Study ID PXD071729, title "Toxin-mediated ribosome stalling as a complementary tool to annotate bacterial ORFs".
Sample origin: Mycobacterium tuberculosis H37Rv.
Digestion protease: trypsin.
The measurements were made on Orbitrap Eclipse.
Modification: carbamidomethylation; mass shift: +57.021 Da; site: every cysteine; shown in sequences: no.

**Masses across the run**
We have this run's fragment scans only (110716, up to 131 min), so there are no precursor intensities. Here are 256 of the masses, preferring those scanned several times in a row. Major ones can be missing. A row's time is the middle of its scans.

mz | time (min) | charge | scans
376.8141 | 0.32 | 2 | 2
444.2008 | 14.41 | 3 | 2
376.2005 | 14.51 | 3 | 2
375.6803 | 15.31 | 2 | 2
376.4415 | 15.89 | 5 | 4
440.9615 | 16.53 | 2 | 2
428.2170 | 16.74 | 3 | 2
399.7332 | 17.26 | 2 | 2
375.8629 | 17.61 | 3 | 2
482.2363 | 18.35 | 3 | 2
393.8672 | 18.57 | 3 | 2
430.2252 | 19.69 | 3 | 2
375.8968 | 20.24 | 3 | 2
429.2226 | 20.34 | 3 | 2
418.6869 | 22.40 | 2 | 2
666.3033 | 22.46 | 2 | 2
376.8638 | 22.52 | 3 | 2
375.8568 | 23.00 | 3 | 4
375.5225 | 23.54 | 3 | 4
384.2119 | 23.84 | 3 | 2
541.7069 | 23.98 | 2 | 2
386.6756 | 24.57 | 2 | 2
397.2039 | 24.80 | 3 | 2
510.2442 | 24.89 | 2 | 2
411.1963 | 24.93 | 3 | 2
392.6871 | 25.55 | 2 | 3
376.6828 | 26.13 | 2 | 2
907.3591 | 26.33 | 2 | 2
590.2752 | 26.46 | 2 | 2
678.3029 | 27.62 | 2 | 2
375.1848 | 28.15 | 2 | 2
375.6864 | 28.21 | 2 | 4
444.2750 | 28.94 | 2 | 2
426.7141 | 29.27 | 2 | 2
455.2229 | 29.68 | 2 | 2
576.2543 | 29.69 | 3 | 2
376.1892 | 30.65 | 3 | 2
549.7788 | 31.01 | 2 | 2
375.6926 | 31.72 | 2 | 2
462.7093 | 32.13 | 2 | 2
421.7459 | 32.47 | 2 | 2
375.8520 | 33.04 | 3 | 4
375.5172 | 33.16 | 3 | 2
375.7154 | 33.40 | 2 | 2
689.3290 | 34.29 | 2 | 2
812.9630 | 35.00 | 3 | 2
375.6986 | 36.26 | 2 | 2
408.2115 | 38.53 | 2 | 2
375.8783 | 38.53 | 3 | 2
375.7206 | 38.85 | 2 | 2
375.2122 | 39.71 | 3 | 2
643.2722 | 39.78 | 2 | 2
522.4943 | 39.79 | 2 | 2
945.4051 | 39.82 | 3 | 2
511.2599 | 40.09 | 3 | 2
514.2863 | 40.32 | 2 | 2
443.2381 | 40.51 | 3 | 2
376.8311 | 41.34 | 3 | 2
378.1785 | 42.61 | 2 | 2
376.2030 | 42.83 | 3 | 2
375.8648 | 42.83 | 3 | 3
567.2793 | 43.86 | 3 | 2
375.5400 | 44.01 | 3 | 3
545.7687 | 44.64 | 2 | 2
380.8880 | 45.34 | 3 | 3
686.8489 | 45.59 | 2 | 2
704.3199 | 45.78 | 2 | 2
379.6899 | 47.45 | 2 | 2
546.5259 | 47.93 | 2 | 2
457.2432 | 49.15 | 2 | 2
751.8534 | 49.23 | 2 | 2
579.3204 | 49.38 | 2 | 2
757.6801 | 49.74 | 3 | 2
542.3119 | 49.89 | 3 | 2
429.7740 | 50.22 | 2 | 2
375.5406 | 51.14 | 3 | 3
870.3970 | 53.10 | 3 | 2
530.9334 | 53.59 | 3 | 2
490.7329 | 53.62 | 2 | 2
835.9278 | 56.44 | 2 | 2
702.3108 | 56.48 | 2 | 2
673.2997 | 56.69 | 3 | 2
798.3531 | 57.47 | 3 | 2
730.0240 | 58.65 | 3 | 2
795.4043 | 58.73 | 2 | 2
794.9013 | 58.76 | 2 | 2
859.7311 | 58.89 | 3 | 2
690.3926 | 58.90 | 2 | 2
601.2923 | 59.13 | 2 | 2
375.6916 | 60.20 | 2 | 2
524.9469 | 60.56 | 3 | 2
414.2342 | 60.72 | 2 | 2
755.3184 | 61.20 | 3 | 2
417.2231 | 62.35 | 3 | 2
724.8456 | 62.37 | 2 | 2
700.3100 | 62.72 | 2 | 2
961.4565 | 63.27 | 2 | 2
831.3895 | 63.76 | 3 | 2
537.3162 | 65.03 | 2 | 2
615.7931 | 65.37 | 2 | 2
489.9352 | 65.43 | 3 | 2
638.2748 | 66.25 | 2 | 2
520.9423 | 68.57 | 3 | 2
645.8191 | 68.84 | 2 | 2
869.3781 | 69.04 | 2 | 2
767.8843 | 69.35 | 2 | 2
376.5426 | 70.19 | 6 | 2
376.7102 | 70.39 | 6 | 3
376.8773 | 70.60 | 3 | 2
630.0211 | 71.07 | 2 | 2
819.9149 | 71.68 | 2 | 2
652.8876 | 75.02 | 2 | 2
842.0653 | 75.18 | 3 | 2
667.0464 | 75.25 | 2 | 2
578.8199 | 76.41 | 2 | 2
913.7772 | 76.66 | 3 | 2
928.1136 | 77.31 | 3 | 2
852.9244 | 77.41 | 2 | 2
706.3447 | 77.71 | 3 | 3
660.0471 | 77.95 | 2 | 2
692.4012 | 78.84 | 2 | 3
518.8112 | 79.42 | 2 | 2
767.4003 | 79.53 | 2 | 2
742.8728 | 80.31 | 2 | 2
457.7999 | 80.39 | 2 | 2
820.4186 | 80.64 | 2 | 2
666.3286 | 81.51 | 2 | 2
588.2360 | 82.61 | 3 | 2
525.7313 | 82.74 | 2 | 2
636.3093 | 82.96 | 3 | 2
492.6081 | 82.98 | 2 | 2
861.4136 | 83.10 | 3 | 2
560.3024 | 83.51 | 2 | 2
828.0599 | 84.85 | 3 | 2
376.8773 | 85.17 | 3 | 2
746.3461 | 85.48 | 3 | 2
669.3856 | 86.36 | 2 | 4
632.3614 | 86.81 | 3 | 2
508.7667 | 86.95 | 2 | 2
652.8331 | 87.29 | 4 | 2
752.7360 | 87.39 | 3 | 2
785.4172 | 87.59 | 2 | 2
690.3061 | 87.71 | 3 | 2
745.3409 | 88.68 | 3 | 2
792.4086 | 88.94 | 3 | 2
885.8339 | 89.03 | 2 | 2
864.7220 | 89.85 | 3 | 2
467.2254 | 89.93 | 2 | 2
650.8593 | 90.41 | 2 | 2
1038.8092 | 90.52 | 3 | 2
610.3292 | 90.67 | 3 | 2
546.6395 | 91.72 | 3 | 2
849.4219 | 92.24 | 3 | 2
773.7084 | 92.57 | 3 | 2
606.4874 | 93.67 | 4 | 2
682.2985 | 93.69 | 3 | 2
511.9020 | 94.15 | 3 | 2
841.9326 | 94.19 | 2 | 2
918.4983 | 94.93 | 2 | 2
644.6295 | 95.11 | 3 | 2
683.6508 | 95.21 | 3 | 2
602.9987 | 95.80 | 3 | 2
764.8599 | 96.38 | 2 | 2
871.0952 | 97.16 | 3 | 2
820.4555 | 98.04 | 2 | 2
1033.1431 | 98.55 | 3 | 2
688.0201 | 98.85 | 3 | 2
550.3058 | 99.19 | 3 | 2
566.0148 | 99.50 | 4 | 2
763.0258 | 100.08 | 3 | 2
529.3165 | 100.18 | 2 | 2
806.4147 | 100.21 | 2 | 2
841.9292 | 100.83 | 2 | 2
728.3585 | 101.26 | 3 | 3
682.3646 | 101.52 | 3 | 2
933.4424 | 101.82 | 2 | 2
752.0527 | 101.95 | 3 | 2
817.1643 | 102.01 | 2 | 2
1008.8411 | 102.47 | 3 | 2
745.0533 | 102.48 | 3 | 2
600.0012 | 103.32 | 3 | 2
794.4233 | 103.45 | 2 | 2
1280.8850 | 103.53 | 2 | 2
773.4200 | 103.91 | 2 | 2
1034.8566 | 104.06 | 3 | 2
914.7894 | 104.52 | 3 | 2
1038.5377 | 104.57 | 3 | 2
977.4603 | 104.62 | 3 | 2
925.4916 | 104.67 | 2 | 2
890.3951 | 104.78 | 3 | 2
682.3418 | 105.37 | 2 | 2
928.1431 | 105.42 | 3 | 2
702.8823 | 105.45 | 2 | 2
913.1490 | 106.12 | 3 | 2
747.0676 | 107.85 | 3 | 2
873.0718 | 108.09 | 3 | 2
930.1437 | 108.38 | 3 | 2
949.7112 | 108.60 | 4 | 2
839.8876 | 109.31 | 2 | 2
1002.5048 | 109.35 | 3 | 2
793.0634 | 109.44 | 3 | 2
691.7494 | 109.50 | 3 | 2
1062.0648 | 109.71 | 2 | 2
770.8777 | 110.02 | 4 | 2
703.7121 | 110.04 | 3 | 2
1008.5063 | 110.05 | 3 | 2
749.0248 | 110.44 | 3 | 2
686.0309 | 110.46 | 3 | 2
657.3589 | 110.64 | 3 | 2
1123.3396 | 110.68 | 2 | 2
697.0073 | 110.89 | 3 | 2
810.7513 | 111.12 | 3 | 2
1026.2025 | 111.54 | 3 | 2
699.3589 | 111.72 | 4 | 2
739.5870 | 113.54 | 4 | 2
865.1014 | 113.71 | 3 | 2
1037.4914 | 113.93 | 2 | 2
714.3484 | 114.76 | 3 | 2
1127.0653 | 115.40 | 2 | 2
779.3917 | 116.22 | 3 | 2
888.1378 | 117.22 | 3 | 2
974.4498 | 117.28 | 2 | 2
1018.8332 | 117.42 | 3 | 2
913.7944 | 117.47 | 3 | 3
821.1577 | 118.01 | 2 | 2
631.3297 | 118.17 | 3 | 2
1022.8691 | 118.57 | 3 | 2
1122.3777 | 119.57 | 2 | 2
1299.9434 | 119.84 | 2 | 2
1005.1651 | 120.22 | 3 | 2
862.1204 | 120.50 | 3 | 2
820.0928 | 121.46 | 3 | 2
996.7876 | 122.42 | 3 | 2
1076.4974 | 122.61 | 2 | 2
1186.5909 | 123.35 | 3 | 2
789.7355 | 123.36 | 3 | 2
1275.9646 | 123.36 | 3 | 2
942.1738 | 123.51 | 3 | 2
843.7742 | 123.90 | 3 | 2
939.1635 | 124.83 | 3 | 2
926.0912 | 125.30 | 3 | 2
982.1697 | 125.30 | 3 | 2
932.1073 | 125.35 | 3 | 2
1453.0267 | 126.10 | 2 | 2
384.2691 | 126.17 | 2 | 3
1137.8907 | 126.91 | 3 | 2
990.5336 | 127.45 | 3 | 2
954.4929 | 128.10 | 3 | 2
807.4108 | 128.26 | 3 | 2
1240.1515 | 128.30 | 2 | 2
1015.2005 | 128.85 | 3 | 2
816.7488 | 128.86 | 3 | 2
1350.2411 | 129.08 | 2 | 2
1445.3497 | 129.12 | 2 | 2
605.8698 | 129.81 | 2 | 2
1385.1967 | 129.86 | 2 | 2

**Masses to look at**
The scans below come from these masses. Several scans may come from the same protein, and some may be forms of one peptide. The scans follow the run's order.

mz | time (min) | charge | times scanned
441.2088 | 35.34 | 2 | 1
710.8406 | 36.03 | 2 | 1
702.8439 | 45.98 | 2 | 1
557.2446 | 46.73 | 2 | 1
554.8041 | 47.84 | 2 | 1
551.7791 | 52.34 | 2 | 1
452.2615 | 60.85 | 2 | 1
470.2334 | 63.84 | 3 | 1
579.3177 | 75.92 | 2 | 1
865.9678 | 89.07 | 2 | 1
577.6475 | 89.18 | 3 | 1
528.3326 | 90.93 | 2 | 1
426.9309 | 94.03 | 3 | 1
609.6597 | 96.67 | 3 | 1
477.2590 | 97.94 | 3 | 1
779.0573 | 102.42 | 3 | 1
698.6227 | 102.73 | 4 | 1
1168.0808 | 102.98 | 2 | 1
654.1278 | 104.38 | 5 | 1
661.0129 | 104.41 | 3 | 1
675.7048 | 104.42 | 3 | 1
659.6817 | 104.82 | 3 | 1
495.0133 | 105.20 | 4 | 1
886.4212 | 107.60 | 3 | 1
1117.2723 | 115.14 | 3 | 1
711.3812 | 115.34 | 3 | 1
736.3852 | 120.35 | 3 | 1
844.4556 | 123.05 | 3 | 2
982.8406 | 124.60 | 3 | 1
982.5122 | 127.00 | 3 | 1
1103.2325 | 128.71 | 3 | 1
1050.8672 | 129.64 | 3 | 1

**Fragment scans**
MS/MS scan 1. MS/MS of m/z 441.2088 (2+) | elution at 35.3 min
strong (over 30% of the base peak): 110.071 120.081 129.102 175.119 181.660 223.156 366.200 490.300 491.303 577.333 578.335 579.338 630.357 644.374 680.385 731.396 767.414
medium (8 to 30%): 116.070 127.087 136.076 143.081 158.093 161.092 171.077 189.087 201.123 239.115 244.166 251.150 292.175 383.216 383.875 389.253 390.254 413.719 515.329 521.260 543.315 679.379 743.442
Rank 1: not identified

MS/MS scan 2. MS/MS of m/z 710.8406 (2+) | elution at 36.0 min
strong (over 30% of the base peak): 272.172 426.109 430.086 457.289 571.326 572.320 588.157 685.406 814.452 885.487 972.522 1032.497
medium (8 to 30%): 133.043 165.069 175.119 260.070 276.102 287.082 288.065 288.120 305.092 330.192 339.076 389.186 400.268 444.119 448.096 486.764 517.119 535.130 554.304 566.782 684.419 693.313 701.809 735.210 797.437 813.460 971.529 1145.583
Rank 1: M[Oxidation]QIGSSTEPPTTR (prob. 90%)
Source protein: Trehalose monomycolate exporter MmpL3 (mmpL3, P9WJV5)
Interpreted peaks: 175.119 -> y1 | 571.326 -> y5 | 1032.497 -> y10 | 1145.583 -> y11 | 276.102 -> b2 | 389.186 -> b3

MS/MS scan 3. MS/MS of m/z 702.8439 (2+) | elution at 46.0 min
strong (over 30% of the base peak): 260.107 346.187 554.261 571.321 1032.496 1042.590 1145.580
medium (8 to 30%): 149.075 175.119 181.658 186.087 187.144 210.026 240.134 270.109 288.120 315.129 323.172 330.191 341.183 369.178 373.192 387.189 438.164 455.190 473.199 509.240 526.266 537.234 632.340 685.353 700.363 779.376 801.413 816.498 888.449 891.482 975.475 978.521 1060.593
Compared with scan 2, the neutral mass is about 15.99 Da lighter. Recurring here: scan 2's y1, y5, y10 and y11. Moved by the same mass: that scan's b2 to 260.107, b3 to 373.192.
Rank 1: MQIGSSTEPPTTR (prob. 99%)
Source protein: Trehalose monomycolate exporter MmpL3 (mmpL3, P9WJV5)
Interpreted peaks: 175.119 -> y1 | 571.321 -> y5 | 700.363 -> y6 | 801.413 -> y7 | 888.449 -> y8 | 975.475 -> y9 | 1032.496 -> y10 | 1145.580 -> y11 | 260.107 -> b2 | 373.192 -> b3

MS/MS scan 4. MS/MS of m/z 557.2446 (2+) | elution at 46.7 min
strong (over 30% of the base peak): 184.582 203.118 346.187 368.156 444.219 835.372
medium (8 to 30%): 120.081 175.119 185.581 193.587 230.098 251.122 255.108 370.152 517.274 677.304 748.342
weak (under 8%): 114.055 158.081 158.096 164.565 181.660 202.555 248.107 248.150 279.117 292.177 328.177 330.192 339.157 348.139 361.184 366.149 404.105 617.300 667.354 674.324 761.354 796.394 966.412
Rank 1: FMSACGVADR (prob. 99%)
Source protein: Phospho-2-dehydro-3-deoxyheptonate aldolase AroG (aroG, O53512)
Interpreted peaks: 175.119 -> y1 | 361.184 -> y3 | 517.274 -> y5 | 677.304 -> y6 | 339.157 -> y6^2 | 748.342 -> y7 | 835.372 -> y8 | 966.412 -> y9 | 279.117 -> b2 | 366.149 -> b3 | 348.139 -> b3-18 | 251.122 -> a2 | 120.081 -> immonium F
Probable co-eluting peptide: ANRLPDELSGGEQQR (3+, m/z 557.28): 617.300 -> y5 | 667.354 -> b6 | 674.324 -> y6 | 761.354 -> y7 | 796.394 -> b7

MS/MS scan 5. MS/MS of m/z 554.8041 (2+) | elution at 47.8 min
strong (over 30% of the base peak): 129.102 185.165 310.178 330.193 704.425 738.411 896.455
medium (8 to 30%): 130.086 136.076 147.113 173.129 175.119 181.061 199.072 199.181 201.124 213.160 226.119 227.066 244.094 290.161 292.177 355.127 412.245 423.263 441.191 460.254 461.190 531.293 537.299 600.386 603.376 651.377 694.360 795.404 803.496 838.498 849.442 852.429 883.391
Rank 1: IVTTYAGVER (prob. 99%)
Source protein: Probable hercynylcysteine sulfoxide lyase (egtE, O69668)
Interpreted peaks: 175.119 -> y1 | 460.254 -> y4 | 531.293 -> y5 | 694.360 -> y6 | 795.404 -> y7 | 896.455 -> y8 | 213.160 -> b2 | 185.165 -> a2 | 136.076 -> immonium Y

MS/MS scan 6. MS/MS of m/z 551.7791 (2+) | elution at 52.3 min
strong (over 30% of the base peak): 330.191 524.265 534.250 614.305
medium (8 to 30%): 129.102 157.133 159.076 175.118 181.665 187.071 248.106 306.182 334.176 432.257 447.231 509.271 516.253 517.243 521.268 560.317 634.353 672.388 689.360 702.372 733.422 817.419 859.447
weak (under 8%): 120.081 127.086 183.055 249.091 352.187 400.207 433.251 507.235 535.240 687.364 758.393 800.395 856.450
Rank 1: DAVQELTNGR (prob. 99%)
Source protein: Probable NADPH quinone oxidoreductase FadB4 (NADPH:quinone reductase) (Zeta-crystallin) (fadB4, P95185)
Interpreted peaks: 175.118 -> y1 | 447.231 -> y4 | 560.317 -> y5 | 689.360 -> y6 | 817.419 -> y7 | 187.071 -> b2 | 800.395 -> y7-17 | 400.207 -> y7-18^2 | 159.076 -> a2

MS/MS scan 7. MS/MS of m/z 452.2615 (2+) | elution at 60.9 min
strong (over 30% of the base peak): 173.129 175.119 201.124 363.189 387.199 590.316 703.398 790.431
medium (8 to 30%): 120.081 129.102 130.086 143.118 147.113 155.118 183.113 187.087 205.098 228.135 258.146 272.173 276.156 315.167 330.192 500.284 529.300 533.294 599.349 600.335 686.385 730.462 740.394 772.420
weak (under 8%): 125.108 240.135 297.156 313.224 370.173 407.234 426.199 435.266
Rank 1: LSLGGISEK (prob. 99%)
Source protein: Trehalose monomycolate exporter MmpL3 (mmpL3, P9WJV5)
Interpreted peaks: 147.113 -> y1 | 276.156 -> y2 | 363.189 -> y3 | 533.294 -> y5 | 590.316 -> y6 | 703.398 -> y7 | 790.431 -> y8 | 201.124 -> b2 | 129.102 -> y1-18 | 130.086 -> y1-17 | 258.146 -> y2-18 | 772.420 -> y8-18 | 183.113 -> b2-18 | 173.129 -> a2 | 228.135 -> int(LGG) | 315.167 -> int(SLGG)
Probable co-eluting peptide: KSEALAASVLPDR (3+, m/z 452.92): 175.119 -> y1 | 387.199 -> y3 | 500.284 -> y4 | 529.300 -> b5 | 599.349 -> y5 | 600.335 -> b6 | 686.385 -> y6

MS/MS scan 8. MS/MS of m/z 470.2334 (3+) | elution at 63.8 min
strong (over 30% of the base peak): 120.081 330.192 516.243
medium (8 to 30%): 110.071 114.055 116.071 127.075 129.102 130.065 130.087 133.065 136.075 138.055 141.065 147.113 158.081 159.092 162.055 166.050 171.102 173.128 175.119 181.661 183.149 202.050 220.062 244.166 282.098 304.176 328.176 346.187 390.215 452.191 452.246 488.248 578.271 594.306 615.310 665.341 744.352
Rank 1: TREEVEAGFWGK (prob. 99%)
Source protein: Trehalose monomycolate exporter MmpL3 (mmpL3, P9WJV5)
Interpreted peaks: 147.113 -> y1 | 390.215 -> y3 | 594.306 -> y5 | 665.341 -> y6 | 516.243 -> b4 | 615.310 -> b5 | 744.352 -> b6 | 129.102 -> y1-18 | 130.087 -> y1-17 | 488.248 -> a4 | 120.081 -> immonium F | 159.092 -> immonium W

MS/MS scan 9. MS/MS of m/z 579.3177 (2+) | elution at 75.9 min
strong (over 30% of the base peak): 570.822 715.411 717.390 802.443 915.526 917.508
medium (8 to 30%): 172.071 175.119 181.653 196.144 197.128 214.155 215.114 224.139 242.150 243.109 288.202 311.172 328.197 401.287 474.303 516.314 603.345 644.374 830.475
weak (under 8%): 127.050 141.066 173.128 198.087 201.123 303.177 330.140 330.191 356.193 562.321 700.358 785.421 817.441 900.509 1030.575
Rank 1: GGGALSAQDLLR (prob. 99%)
Source protein: Trehalose monomycolate exporter MmpL3 (mmpL3, P9WJV5)
Interpreted peaks: 175.119 -> y1 | 288.202 -> y2 | 401.287 -> y3 | 516.314 -> y4 | 644.374 -> y5 | 715.411 -> y6 | 802.443 -> y7 | 915.526 -> y8 | 172.071 -> b3 | 243.109 -> b4 | 356.193 -> b5 | 785.421 -> y7-17 | 215.114 -> a4 | 328.197 -> a5 | 173.128 -> int(LS-28) | 201.123 -> int(LS)
Probable co-eluting peptide: QLSLNESVLR (2+, m/z 579.83): 242.150 -> b2 | 474.303 -> y4 | 603.345 -> y5 | 717.390 -> y6 | 830.475 -> y7 | 917.508 -> y8

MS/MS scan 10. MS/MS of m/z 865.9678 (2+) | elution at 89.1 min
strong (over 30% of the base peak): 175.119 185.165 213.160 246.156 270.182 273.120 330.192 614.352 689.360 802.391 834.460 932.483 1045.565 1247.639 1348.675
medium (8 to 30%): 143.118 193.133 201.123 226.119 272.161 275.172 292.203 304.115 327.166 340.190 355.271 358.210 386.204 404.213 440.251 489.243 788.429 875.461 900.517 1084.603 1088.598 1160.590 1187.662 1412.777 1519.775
Rank 1: LVGITSDIGSVTVAGDAR (prob. 99%)
Source protein: Putative lipoprotein LpqE (lpqE, P9WK63)
Interpreted peaks: 175.119 -> y1 | 246.156 -> y2 | 489.243 -> y5 | 689.360 -> y7 | 788.429 -> y8 | 875.461 -> y9 | 932.483 -> y10 | 1045.565 -> y11 | 1160.590 -> y12 | 1348.675 -> y14 | 213.160 -> b2 | 270.182 -> b3 | 185.165 -> a2 | 201.123 -> int(VT) | 272.161 -> int(GIT) | 304.115 -> int(TSD)
Probable co-eluting peptide: TGNLVYTAGQLPLEAGK (2+, m/z 866.47): 273.120 -> b3 | 275.172 -> y3 | 386.204 -> b4 | 404.213 -> y4 | 614.352 -> y6 | 1084.603 -> y11

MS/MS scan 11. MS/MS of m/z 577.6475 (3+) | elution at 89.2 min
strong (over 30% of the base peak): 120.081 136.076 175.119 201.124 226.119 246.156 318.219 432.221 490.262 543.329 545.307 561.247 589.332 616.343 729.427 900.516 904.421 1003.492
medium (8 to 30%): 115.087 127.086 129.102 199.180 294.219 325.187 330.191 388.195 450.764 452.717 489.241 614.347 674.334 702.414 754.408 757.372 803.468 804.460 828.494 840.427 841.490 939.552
The same neutral mass as scan 10, in a different charge state and at about the same time. The peaks in common include scan 10's y1, y2 and y5.
Rank 1: LVGITSDIGSVTVAGDAR (prob. 60%); else none of these (prob. 40%)
Source protein: Putative lipoprotein LpqE (lpqE, P9WK63), if the peptide is right
Interpreted peaks: 175.119 -> y1 | 246.156 -> y2 | 489.241 -> y5
Probable co-eluting peptide: M[Oxidation]RQEITEVIALQER (3+, m/z 577.97): 432.221 -> y3 | 545.307 -> y4 | 561.247 -> b4 | 616.343 -> y5 | 674.334 -> b5 | 729.427 -> y6 | 828.494 -> y7 | 904.421 -> b7 | 1003.492 -> b8

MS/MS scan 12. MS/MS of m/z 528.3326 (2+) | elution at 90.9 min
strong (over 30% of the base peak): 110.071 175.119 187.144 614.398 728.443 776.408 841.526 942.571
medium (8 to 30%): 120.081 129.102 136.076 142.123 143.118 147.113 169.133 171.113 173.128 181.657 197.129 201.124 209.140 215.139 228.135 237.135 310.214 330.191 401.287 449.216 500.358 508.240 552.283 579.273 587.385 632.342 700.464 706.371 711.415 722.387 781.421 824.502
Rank 1: LTINNVLLR (prob. 99%)
Source protein: Putative lipoprotein LpqE (lpqE, P9WK63)
Interpreted peaks: 175.119 -> y1 | 401.287 -> y3 | 500.358 -> y4 | 614.398 -> y5 | 728.443 -> y6 | 841.526 -> y7 | 942.571 -> y8 | 215.139 -> b2 | 711.415 -> y6-17 | 824.502 -> y7-17 | 197.129 -> b2-18 | 310.214 -> b3-18 | 187.144 -> a2 | 228.135 -> int(IN)

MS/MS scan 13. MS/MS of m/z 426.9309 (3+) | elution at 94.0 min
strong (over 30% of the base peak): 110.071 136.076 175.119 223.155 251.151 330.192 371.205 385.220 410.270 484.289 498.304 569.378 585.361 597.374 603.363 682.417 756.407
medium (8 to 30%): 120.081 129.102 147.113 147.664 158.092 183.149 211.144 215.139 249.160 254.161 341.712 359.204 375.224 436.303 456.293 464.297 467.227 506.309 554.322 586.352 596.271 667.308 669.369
Rank 1: VRDLLPPIVEK (prob. 99%)
Source protein: Phospho-2-dehydro-3-deoxyheptonate aldolase AroG (aroG, O53512)
Interpreted peaks: 147.113 -> y1 | 375.224 -> y3 | 585.361 -> y5 | 682.417 -> y6 | 341.712 -> y6^2 | 371.205 -> b3 | 484.289 -> b4 | 597.374 -> b5 | 129.102 -> y1-18 | 120.081 -> b2-17^2 | 456.293 -> a4 | 569.378 -> a5 | 385.220 -> int(RDL) | 498.304 -> int(RDLL)

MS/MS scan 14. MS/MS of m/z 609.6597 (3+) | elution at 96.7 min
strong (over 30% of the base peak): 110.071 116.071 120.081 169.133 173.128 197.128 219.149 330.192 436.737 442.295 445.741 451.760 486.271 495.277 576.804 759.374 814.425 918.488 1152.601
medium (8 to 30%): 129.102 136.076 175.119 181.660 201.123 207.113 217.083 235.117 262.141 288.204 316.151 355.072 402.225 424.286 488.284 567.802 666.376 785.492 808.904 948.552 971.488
Rank 1: VFSEVIPHTASIEEIR (prob. 90%)
Source protein: GMP synthase [glutamine-hydrolyzing] (guaA, P9WMS7)
Interpreted peaks: 175.119 -> y1 | 288.204 -> y2 | 330.192 -> y5^2 | 918.488 -> y8 | 1152.601 -> y10 | 576.804 -> y10^2 | 567.802 -> y10-18^2 | 219.149 -> a2 | 316.151 -> int(SEV) | 110.071 -> immonium H | 120.081 -> immonium F

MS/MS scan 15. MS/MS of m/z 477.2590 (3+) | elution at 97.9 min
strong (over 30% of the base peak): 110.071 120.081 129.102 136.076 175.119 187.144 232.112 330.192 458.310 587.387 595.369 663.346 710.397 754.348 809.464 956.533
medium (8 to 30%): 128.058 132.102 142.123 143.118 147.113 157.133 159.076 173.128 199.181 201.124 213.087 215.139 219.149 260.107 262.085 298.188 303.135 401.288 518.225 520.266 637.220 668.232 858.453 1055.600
Rank 1: LTCVFVDHGLLR (prob. 99%)
Source protein: GMP synthase [glutamine-hydrolyzing] (guaA, P9WMS7)
Interpreted peaks: 175.119 -> y1 | 401.288 -> y3 | 458.310 -> y4 | 595.369 -> y5 | 298.188 -> y5^2 | 710.397 -> y6 | 809.464 -> y7 | 956.533 -> y8 | 1055.600 -> y9 | 215.139 -> b2 | 187.144 -> a2 | 232.112 -> int(CV-28) | 260.107 -> int(CV) | 262.085 -> int(TC) | 110.071 -> immonium H | 120.081 -> immonium F

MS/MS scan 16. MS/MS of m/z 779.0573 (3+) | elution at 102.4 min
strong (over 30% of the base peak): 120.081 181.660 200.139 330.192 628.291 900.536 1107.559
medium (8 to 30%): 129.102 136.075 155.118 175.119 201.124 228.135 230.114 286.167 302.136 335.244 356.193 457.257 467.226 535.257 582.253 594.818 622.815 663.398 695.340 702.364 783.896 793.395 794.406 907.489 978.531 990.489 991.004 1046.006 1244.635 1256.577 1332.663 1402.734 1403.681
Rank 1: NLQTAEIYASHEALVLDYER (prob. 99%)
Source protein: Phospho-2-dehydro-3-deoxyheptonate aldolase AroG (aroG, O53512)
Interpreted peaks: 175.119 -> y1 | 467.226 -> y3 | 582.253 -> y4 | 695.340 -> y5 | 794.406 -> y6 | 907.489 -> y7 | 978.531 -> y8 | 1107.559 -> y9 | 1244.635 -> y10 | 622.815 -> y10^2 | 990.489 -> y17^2 | 228.135 -> b2 | 356.193 -> b3 | 1046.006 -> y18-17^2 | 200.139 -> a2 | 302.136 -> int(TAE) | 136.075 -> immonium Y

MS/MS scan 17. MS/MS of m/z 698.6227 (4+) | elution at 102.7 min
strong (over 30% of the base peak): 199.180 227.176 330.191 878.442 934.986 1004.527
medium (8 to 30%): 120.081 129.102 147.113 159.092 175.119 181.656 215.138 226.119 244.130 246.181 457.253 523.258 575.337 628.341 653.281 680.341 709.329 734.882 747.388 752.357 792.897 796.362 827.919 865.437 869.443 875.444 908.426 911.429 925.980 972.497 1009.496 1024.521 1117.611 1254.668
Rank 1: TRLDAALAKPAAQQPTWPADQALAMR (prob. 60%); else none of these (prob. 40%)
Source protein: Phospho-2-dehydro-3-deoxyheptonate aldolase AroG (aroG, O53512), if the peptide is right
Interpreted peaks: 175.119 -> y1 | 875.444 -> y8 | 972.497 -> y9 | 628.341 -> b6 | 159.092 -> immonium W

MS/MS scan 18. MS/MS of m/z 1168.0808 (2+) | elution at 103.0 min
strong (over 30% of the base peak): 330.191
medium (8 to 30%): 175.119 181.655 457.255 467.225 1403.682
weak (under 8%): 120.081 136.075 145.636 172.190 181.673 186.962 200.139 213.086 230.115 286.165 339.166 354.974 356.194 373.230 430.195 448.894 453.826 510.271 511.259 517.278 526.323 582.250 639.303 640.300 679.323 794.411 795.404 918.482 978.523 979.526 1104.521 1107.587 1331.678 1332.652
Same neutral mass as scan 16, in a different charge state. Recurring here: that scan's b3, y1, y3, y4, y6 and y8.
Rank 1: NLQTAEIYASHEALVLDYER (prob. 90%)
Source protein: Phospho-2-dehydro-3-deoxyheptonate aldolase AroG (aroG, O53512)
Interpreted peaks: 175.119 -> y1 | 467.225 -> y3 | 582.250 -> y4 | 794.411 -> y6 | 978.523 -> y8 | 1107.587 -> y9 | 1331.678 -> y11 | 356.194 -> b3 | 679.323 -> b12^2 | 339.166 -> b3-17 | 510.271 -> b5-18 | 511.259 -> b5-17 | 639.303 -> b6-18 | 640.300 -> b6-17 | 200.139 -> a2 | 430.195 -> int(QTAE) | 136.075 -> immonium Y | 979.526 -> y8 13C

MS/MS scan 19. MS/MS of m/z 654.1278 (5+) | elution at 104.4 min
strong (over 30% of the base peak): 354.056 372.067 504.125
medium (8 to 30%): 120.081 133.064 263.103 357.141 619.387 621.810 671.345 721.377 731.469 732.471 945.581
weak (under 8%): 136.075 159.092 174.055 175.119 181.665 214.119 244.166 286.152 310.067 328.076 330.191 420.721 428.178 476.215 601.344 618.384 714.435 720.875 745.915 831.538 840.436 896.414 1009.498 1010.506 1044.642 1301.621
Rank 1: WLVNGHETTVYPGSDAVVVTATEHAEAEKR (prob. 60%); else none of these (prob. 40%)
Source protein: Uncharacterized protein Rv2302 (Rv2302, P9WLD5), if the peptide is right
Interpreted peaks: 175.119 -> y1 | 840.436 -> y7 | 420.721 -> y7^2 | 621.810 -> y11^2 | 671.345 -> y12^2 | 720.875 -> y13^2 | 136.075 -> immonium Y | 159.092 -> immonium W | 721.377 -> y13^2 13C

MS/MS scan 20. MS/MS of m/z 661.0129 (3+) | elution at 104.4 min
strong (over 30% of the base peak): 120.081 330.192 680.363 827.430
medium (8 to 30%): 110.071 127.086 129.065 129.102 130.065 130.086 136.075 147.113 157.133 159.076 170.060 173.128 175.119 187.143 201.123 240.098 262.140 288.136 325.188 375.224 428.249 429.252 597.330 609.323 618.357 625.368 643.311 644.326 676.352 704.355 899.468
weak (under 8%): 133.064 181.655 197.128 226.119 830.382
Rank 1: ALTSSGLASLHLVHDW[Trp->Kynurenin]NR (prob. 20%); else ASKYRPTSTNTVTPAATSK (prob. 15%); else none of these (prob. 65%)
Source protein: Phospho-2-dehydro-3-deoxyheptonate aldolase AroG (aroG, O53512), if the peptide is right
Interpreted peaks for the leading candidate: 175.119 -> y1 | 830.382 -> y6 | 676.352 -> y11^2 | 157.133 -> a2 | 110.071 -> immonium H

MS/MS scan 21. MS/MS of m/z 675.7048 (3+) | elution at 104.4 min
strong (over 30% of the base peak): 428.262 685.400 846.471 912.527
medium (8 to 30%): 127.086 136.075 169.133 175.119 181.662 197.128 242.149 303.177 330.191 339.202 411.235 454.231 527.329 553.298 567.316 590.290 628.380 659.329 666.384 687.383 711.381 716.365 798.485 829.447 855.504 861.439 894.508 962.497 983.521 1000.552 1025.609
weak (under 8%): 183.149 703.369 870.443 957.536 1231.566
Rank 1: LAGLQPVAEALTGTIATDQR (prob. 90%)
Source protein: Trehalose monomycolate exporter MmpL3 (mmpL3, P9WJV5)
Interpreted peaks: 175.119 -> y1 | 303.177 -> y2 | 590.290 -> y5 | 703.369 -> y6 | 861.439 -> y8 | 962.497 -> y9 | 242.149 -> b3

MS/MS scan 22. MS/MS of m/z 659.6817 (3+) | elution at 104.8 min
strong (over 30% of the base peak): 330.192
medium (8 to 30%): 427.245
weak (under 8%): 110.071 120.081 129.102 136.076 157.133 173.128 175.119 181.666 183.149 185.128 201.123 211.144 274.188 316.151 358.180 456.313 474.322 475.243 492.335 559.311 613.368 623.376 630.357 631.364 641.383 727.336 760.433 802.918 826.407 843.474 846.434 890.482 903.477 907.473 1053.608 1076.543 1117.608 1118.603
Rank 1: ALTSSGLASLHLVHDWNR (prob. 90%)
Source protein: Phospho-2-dehydro-3-deoxyheptonate aldolase AroG (aroG, O53512)
Interpreted peaks: 175.119 -> y1 | 475.243 -> y3 | 727.336 -> y5 | 826.407 -> y6 | 1076.543 -> y8 | 802.918 -> y14^2 | 846.434 -> y15^2 | 185.128 -> b2 | 630.357 -> b7 | 157.133 -> a2 | 110.071 -> immonium H

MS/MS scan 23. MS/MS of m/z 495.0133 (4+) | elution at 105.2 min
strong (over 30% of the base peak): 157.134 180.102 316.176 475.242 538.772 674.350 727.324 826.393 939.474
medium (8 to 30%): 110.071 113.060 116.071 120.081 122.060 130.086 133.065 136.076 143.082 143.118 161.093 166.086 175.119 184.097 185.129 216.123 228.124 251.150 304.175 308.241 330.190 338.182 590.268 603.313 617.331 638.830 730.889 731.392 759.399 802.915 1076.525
Same neutral mass as scan 22, in a different charge state and at about the same time. Shared peaks include that scan's b2, y1, y3, y5, y6, y8 and y14^2.
Rank 1: ALTSSGLASLHLVHDWNR (prob. 99%)
Source protein: Phospho-2-dehydro-3-deoxyheptonate aldolase AroG (aroG, O53512)
Interpreted peaks: 175.119 -> y1 | 475.242 -> y3 | 590.268 -> y4 | 727.324 -> y5 | 826.393 -> y6 | 939.474 -> y7 | 1076.525 -> y8 | 538.772 -> y8^2 | 638.830 -> y10^2 | 674.350 -> y11^2 | 730.889 -> y12^2 | 759.399 -> y13^2 | 802.915 -> y14^2 | 185.129 -> b2 | 157.134 -> a2 | 251.150 -> int(LH) | 338.182 -> int(SLH) | 110.071 -> immonium H | 731.392 -> y12^2 13C

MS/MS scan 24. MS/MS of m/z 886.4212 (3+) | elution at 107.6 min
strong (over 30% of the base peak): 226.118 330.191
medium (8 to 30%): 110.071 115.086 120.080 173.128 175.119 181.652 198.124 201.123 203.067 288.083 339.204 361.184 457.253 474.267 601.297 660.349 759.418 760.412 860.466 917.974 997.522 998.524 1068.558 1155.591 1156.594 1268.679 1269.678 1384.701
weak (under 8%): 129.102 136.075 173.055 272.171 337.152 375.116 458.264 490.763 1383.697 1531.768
Rank 1: LSDGDDGEPQLFDLSAHTVWIGER (prob. 99%)
Source protein: Phospho-2-dehydro-3-deoxyheptonate aldolase AroG (aroG, O53512)
Interpreted peaks: 175.119 -> y1 | 361.184 -> y3 | 474.267 -> y4 | 660.349 -> y5 | 759.418 -> y6 | 860.466 -> y7 | 997.522 -> y8 | 1068.558 -> y9 | 1155.591 -> y10 | 1268.679 -> y11 | 1383.697 -> y12 | 201.123 -> b2 | 173.128 -> a2 | 288.083 -> int(DGD) | 339.204 -> int(PQL) | 375.116 -> int(SDGD) | 601.297 -> int(PQLFD) | 110.071 -> immonium H | 120.080 -> immonium F | 998.524 -> y8 13C | 1156.594 -> y10 13C | 1269.678 -> y11 13C

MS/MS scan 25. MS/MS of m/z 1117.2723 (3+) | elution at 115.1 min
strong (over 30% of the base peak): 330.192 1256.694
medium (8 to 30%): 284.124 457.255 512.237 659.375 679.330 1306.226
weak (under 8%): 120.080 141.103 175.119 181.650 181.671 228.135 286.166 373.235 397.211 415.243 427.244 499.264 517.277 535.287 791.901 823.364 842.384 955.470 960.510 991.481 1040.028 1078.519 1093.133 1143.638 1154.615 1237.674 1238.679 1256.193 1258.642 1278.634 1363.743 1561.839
Rank 1: VQPADIDVPETPARPVLVVDFGAQYAQLIAR selected as M+1 (prob. 35%); else VQPADIDVPETPARPVLVVDFGAQ[Deamidated]YAQLIAR (prob. 10%); else VQPADIDVPETPARPVLVVDFGAQYAQ[Deamidated]LIAR (prob. 5%); else none of these (prob. 50%)
Source protein: GMP synthase [glutamine-hydrolyzing] (guaA, P9WMS7), if the peptide is right
Interpreted peaks for the leading candidate: 175.119 -> y1 | 1237.674 -> y11 | 1256.193 -> y23^2 | 228.135 -> b2 | 120.080 -> immonium F | 1238.679 -> y11 13C | 1256.694 -> y23^2 13C

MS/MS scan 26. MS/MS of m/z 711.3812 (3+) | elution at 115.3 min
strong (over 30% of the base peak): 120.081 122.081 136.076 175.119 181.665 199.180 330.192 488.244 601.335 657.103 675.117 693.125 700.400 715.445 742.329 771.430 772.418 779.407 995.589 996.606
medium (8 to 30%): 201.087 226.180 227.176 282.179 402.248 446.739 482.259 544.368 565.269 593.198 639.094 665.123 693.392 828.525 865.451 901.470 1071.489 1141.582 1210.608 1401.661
Rank 1: VVGLTMLTGGMAEVAVLSPER selected as M+2 (prob. 85%); else none of these (prob. 15%)
Source protein: Probable NADPH quinone oxidoreductase FadB4 (NADPH:quinone reductase) (Zeta-crystallin) (fadB4, P95185)
Interpreted peaks: 175.119 -> y1 | 488.244 -> y4 | 700.400 -> y6 | 771.430 -> y7 | 601.335 -> b6

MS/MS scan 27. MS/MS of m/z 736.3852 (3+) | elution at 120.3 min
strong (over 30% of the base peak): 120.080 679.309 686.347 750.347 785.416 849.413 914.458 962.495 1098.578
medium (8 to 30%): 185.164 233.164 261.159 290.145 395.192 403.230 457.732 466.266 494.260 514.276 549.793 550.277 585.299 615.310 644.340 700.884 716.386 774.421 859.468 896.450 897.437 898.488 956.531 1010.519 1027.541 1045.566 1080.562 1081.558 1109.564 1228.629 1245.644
Rank 1: LNTQQSLELAFLVAEM[Oxidation]LRD (prob. 99%)
Source protein: Phospho-2-dehydro-3-deoxyheptonate aldolase AroG (aroG, O53512)
Interpreted peaks: 290.145 -> y2 | 403.230 -> y3 | 679.309 -> y5 | 750.347 -> y6 | 849.413 -> y7 | 962.495 -> y8 | 1109.564 -> y9 | 585.299 -> b5 | 785.416 -> b7 | 914.458 -> b8 | 1027.541 -> b9 | 1098.578 -> b10 | 1245.644 -> b11 | 615.310 -> y5-64 | 686.347 -> y6-64 | 1045.566 -> y9-64 | 896.450 -> b8-18 | 897.437 -> b8-17 | 1010.519 -> b9-17 | 1080.562 -> b10-18 | 1081.558 -> b10-17 | 1228.629 -> b11-17 | 233.164 -> int(FL-28) | 261.159 -> int(FL) | 120.080 -> immonium F

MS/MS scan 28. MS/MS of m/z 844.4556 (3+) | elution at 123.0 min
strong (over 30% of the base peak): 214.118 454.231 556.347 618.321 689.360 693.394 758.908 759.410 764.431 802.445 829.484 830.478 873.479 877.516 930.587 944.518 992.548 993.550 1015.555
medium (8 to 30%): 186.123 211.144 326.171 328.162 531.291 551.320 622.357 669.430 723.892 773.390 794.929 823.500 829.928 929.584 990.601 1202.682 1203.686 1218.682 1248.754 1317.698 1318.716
Rank 1: LPPPEPVVYPLDQAAAAIASLENR (prob. 99%)
Source protein: Probable NADPH quinone oxidoreductase FadB4 (NADPH:quinone reductase) (Zeta-crystallin) (fadB4, P95185)
Interpreted peaks: 531.291 -> y4 | 618.321 -> y5 | 689.360 -> y6 | 802.445 -> y7 | 873.479 -> y8 | 944.518 -> y9 | 1015.555 -> y10 | 211.144 -> b2 | 829.484 -> b8 | 992.548 -> b9 | 1202.682 -> b11 | 1317.698 -> b12 | 214.118 -> int(AAA) | 326.171 -> int(EPV) | 454.231 -> int(PLDQ) | 993.550 -> b9 13C

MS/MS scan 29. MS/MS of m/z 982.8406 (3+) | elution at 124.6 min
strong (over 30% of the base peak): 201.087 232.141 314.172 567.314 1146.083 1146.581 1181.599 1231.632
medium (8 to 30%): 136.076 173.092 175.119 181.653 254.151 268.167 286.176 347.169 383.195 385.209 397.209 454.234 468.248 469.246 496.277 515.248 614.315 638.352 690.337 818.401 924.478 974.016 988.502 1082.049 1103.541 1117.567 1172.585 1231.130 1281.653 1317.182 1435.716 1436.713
Rank 1: AELATVAGATDVVLAEGFKDAVQELTN[Deamidated]GR (prob. 99%)
Source protein: Probable NADPH quinone oxidoreductase FadB4 (NADPH:quinone reductase) (Zeta-crystallin) (fadB4, P95185)
Interpreted peaks: 175.119 -> y1 | 232.141 -> y2 | 347.169 -> y3 | 690.337 -> y6 | 818.401 -> y7 | 988.502 -> y9 | 1103.541 -> y10 | 1231.632 -> y11 | 1435.716 -> y13 | 924.478 -> y17^2 | 974.016 -> y18^2 | 1082.049 -> y20^2 | 1117.567 -> y21^2 | 1146.083 -> y22^2 | 1181.599 -> y23^2 | 1231.130 -> y24^2 | 1281.653 -> y25^2 | 1317.182 -> y26^2 | 201.087 -> b2 | 314.172 -> b3 | 385.209 -> b4 | 1172.585 -> y23-18^2 | 468.248 -> b5-18 | 567.314 -> b6-18 | 638.352 -> b7-18 | 173.092 -> a2 | 286.176 -> a3 | 1146.581 -> y22^2 13C | 1436.713 -> y13 13C

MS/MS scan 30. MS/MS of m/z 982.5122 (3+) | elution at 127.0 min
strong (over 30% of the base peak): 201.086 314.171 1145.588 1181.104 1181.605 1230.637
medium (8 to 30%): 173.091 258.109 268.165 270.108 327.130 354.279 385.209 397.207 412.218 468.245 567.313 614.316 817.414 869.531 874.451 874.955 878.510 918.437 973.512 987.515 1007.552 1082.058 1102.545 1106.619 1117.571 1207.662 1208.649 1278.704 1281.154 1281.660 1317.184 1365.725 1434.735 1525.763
Relative to scan 29, the neutral mass is about 0.99 Da lighter. The peaks in common include scan 29's b2, b3 and b4. Shifted by that mass: scan 29's y7 to 817.414, y9 to 987.515, y10 to 1102.545, y11 to 1230.637, y13 to 1434.735.
Rank 1: AELATVAGATDVVLAEGFKDAVQELTNGR (prob. 90%)
Source protein: Probable NADPH quinone oxidoreductase FadB4 (NADPH:quinone reductase) (Zeta-crystallin) (fadB4, P95185)
Interpreted peaks: 817.414 -> y7 | 987.515 -> y9 | 1102.545 -> y10 | 1230.637 -> y11 | 1434.735 -> y13 | 874.451 -> y16^2 | 973.512 -> y18^2 | 1145.588 -> y22^2 | 1181.104 -> y23^2 | 1281.154 -> y25^2 | 201.086 -> b2 | 314.171 -> b3 | 385.209 -> b4 | 468.245 -> b5-18 | 567.313 -> b6-18 | 173.091 -> a2 | 258.109 -> int(QE) | 874.955 -> y16^2 13C | 1181.605 -> y23^2 13C | 1281.660 -> y25^2 13C

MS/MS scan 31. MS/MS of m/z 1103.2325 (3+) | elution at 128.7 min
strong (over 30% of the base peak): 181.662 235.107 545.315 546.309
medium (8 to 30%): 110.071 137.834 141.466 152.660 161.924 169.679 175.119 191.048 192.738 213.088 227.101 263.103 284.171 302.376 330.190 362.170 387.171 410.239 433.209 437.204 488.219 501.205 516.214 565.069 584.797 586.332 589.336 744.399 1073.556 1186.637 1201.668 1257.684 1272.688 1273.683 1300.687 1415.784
Rank 1: DFVAATGANLVTVDAAETFLEALSGVSAPEGKR selected as M+1 (prob. 55%); else DFVAATGAN[Deamidated]LVTVDAAETFLEALSGVSAPEGKR (prob. 5%); else none of these (prob. 40%)
Source protein: GMP synthase [glutamine-hydrolyzing] (guaA, P9WMS7), if the peptide is right
Interpreted peaks for the leading candidate: 175.119 -> y1 | 586.332 -> y5 | 744.399 -> y7 | 1300.687 -> y13 | 263.103 -> b2 | 362.170 -> b3 | 433.209 -> b4 | 235.107 -> a2

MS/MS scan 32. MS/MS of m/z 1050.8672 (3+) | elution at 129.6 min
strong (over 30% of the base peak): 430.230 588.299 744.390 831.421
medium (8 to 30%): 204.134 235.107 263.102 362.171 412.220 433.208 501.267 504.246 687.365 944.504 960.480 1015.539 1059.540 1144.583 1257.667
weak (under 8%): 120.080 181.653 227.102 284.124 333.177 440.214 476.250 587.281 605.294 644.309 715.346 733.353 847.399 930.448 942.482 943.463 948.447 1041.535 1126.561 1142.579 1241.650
Rank 1: DFVAATGANLVTVDAAETFLEALSGVSAPEGK (prob. 99%)
Source protein: GMP synthase [glutamine-hydrolyzing] (guaA, P9WMS7)
Interpreted peaks: 204.134 -> y2 | 333.177 -> y3 | 430.230 -> y4 | 501.267 -> y5 | 588.299 -> y6 | 687.365 -> y7 | 744.390 -> y8 | 831.421 -> y9 | 944.504 -> y10 | 1015.539 -> y11 | 1144.583 -> y12 | 1257.667 -> y13 | 263.102 -> b2 | 362.171 -> b3 | 433.208 -> b4 | 504.246 -> b5 | 605.294 -> b6 | 733.353 -> b8 | 847.399 -> b9 | 960.480 -> b10 | 1059.540 -> b11 | 412.220 -> y4-18 | 587.281 -> b6-18 | 644.309 -> b7-18 | 715.346 -> b8-18 | 1041.535 -> b11-18 | 1142.579 -> b12-18 | 1241.650 -> b13-18 | 235.107 -> a2 | 476.250 -> a5 | 227.102 -> int(PE) | 284.124 -> int(PEG) | 120.080 -> immonium F

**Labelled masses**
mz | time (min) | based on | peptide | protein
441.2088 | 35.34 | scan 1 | unknown | -
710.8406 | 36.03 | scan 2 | M[Oxidation]QIGSSTEPPTTR | mmpL3
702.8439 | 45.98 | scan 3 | MQIGSSTEPPTTR | mmpL3
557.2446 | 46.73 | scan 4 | FMSACGVADR | aroG
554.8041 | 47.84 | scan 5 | IVTTYAGVER | egtE
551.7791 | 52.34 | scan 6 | DAVQELTNGR | fadB4
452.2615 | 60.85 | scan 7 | LSLGGISEK | mmpL3
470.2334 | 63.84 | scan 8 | TREEVEAGFWGK | mmpL3
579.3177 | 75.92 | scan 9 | GGGALSAQDLLR | mmpL3
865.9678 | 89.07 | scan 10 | LVGITSDIGSVTVAGDAR | lpqE
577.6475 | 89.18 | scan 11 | LVGITSDIGSVTVAGDAR (uncertain) | lpqE, if the peptide is right
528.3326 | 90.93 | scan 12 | LTINNVLLR | lpqE
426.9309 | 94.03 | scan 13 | VRDLLPPIVEK | aroG
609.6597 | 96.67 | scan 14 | VFSEVIPHTASIEEIR | guaA
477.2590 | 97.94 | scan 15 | LTCVFVDHGLLR | guaA
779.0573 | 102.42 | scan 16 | NLQTAEIYASHEALVLDYER | aroG
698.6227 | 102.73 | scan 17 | TRLDAALAKPAAQQPTWPADQALAMR (uncertain) | aroG, if the peptide is right
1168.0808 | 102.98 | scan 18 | NLQTAEIYASHEALVLDYER | aroG
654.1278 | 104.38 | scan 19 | WLVNGHETTVYPGSDAVVVTATEHAEAEKR (uncertain) | Rv2302, if the peptide is right
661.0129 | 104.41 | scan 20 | ALTSSGLASLHLVHDW[Trp->Kynurenin]NR (only a guess) | aroG, if the peptide is right
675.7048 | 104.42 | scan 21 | LAGLQPVAEALTGTIATDQR | mmpL3
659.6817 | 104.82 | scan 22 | ALTSSGLASLHLVHDWNR | aroG
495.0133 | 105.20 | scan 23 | ALTSSGLASLHLVHDWNR | aroG
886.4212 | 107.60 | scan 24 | LSDGDDGEPQLFDLSAHTVWIGER | aroG
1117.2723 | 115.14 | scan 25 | VQPADIDVPETPARPVLVVDFGAQYAQLIAR selected as M+1 (only a guess) | guaA, if the peptide is right
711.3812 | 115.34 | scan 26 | VVGLTMLTGGMAEVAVLSPER selected as M+2 | fadB4
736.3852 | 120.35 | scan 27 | LNTQQSLELAFLVAEM[Oxidation]LRD | aroG
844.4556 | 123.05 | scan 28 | LPPPEPVVYPLDQAAAAIASLENR | fadB4
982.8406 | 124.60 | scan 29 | AELATVAGATDVVLAEGFKDAVQELTN[Deamidated]GR | fadB4
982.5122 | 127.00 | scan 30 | AELATVAGATDVVLAEGFKDAVQELTNGR | fadB4
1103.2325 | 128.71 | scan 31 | DFVAATGANLVTVDAAETFLEALSGVSAPEGKR selected as M+1 (uncertain) | guaA, if the peptide is right
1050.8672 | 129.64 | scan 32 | DFVAATGANLVTVDAAETFLEALSGVSAPEGK | guaA

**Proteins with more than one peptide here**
- Scans 2, 3, 7, 8, 9 and 21: 5 peptides of Trehalose monomycolate exporter MmpL3 (mmpL3, P9WJV5). These scans cover residues 163-182, 376-387, 417-425, 830-842 and 928-939 of its 944 residues.
- Scans 4, 13, 16, 18, 22, 23, 24 and 27: 6 peptides of Phospho-2-dehydro-3-deoxyheptonate aldolase AroG (aroG, O53512). These scans cover residues 185-202, 227-256, 261-284, 343-353 and 444-462 of its 462 residues. Scans 17 and 20 may belong here too.
- Scans 6, 26, 28, 29 and 30: 4 peptides of Probable NADPH quinone oxidoreductase FadB4 (NADPH:quinone reductase) (Zeta-crystallin) (fadB4, P95185). These scans cover residues 82-102, 176-204 and 288-311 of its 323 residues.
- Scans 10 and 12: 2 peptides of Putative lipoprotein LpqE (lpqE, P9WK63). These scans cover residues 50-58 and 94-111 of its 182 residues. Scan 11 may belong here too.
- Scans 14, 15 and 32: 3 peptides of GMP synthase [glutamine-hydrolyzing] (guaA, P9WMS7). These scans cover residues 39-54, 253-264 and 274-305 of its 525 residues. Scans 25 and 31 may belong here too.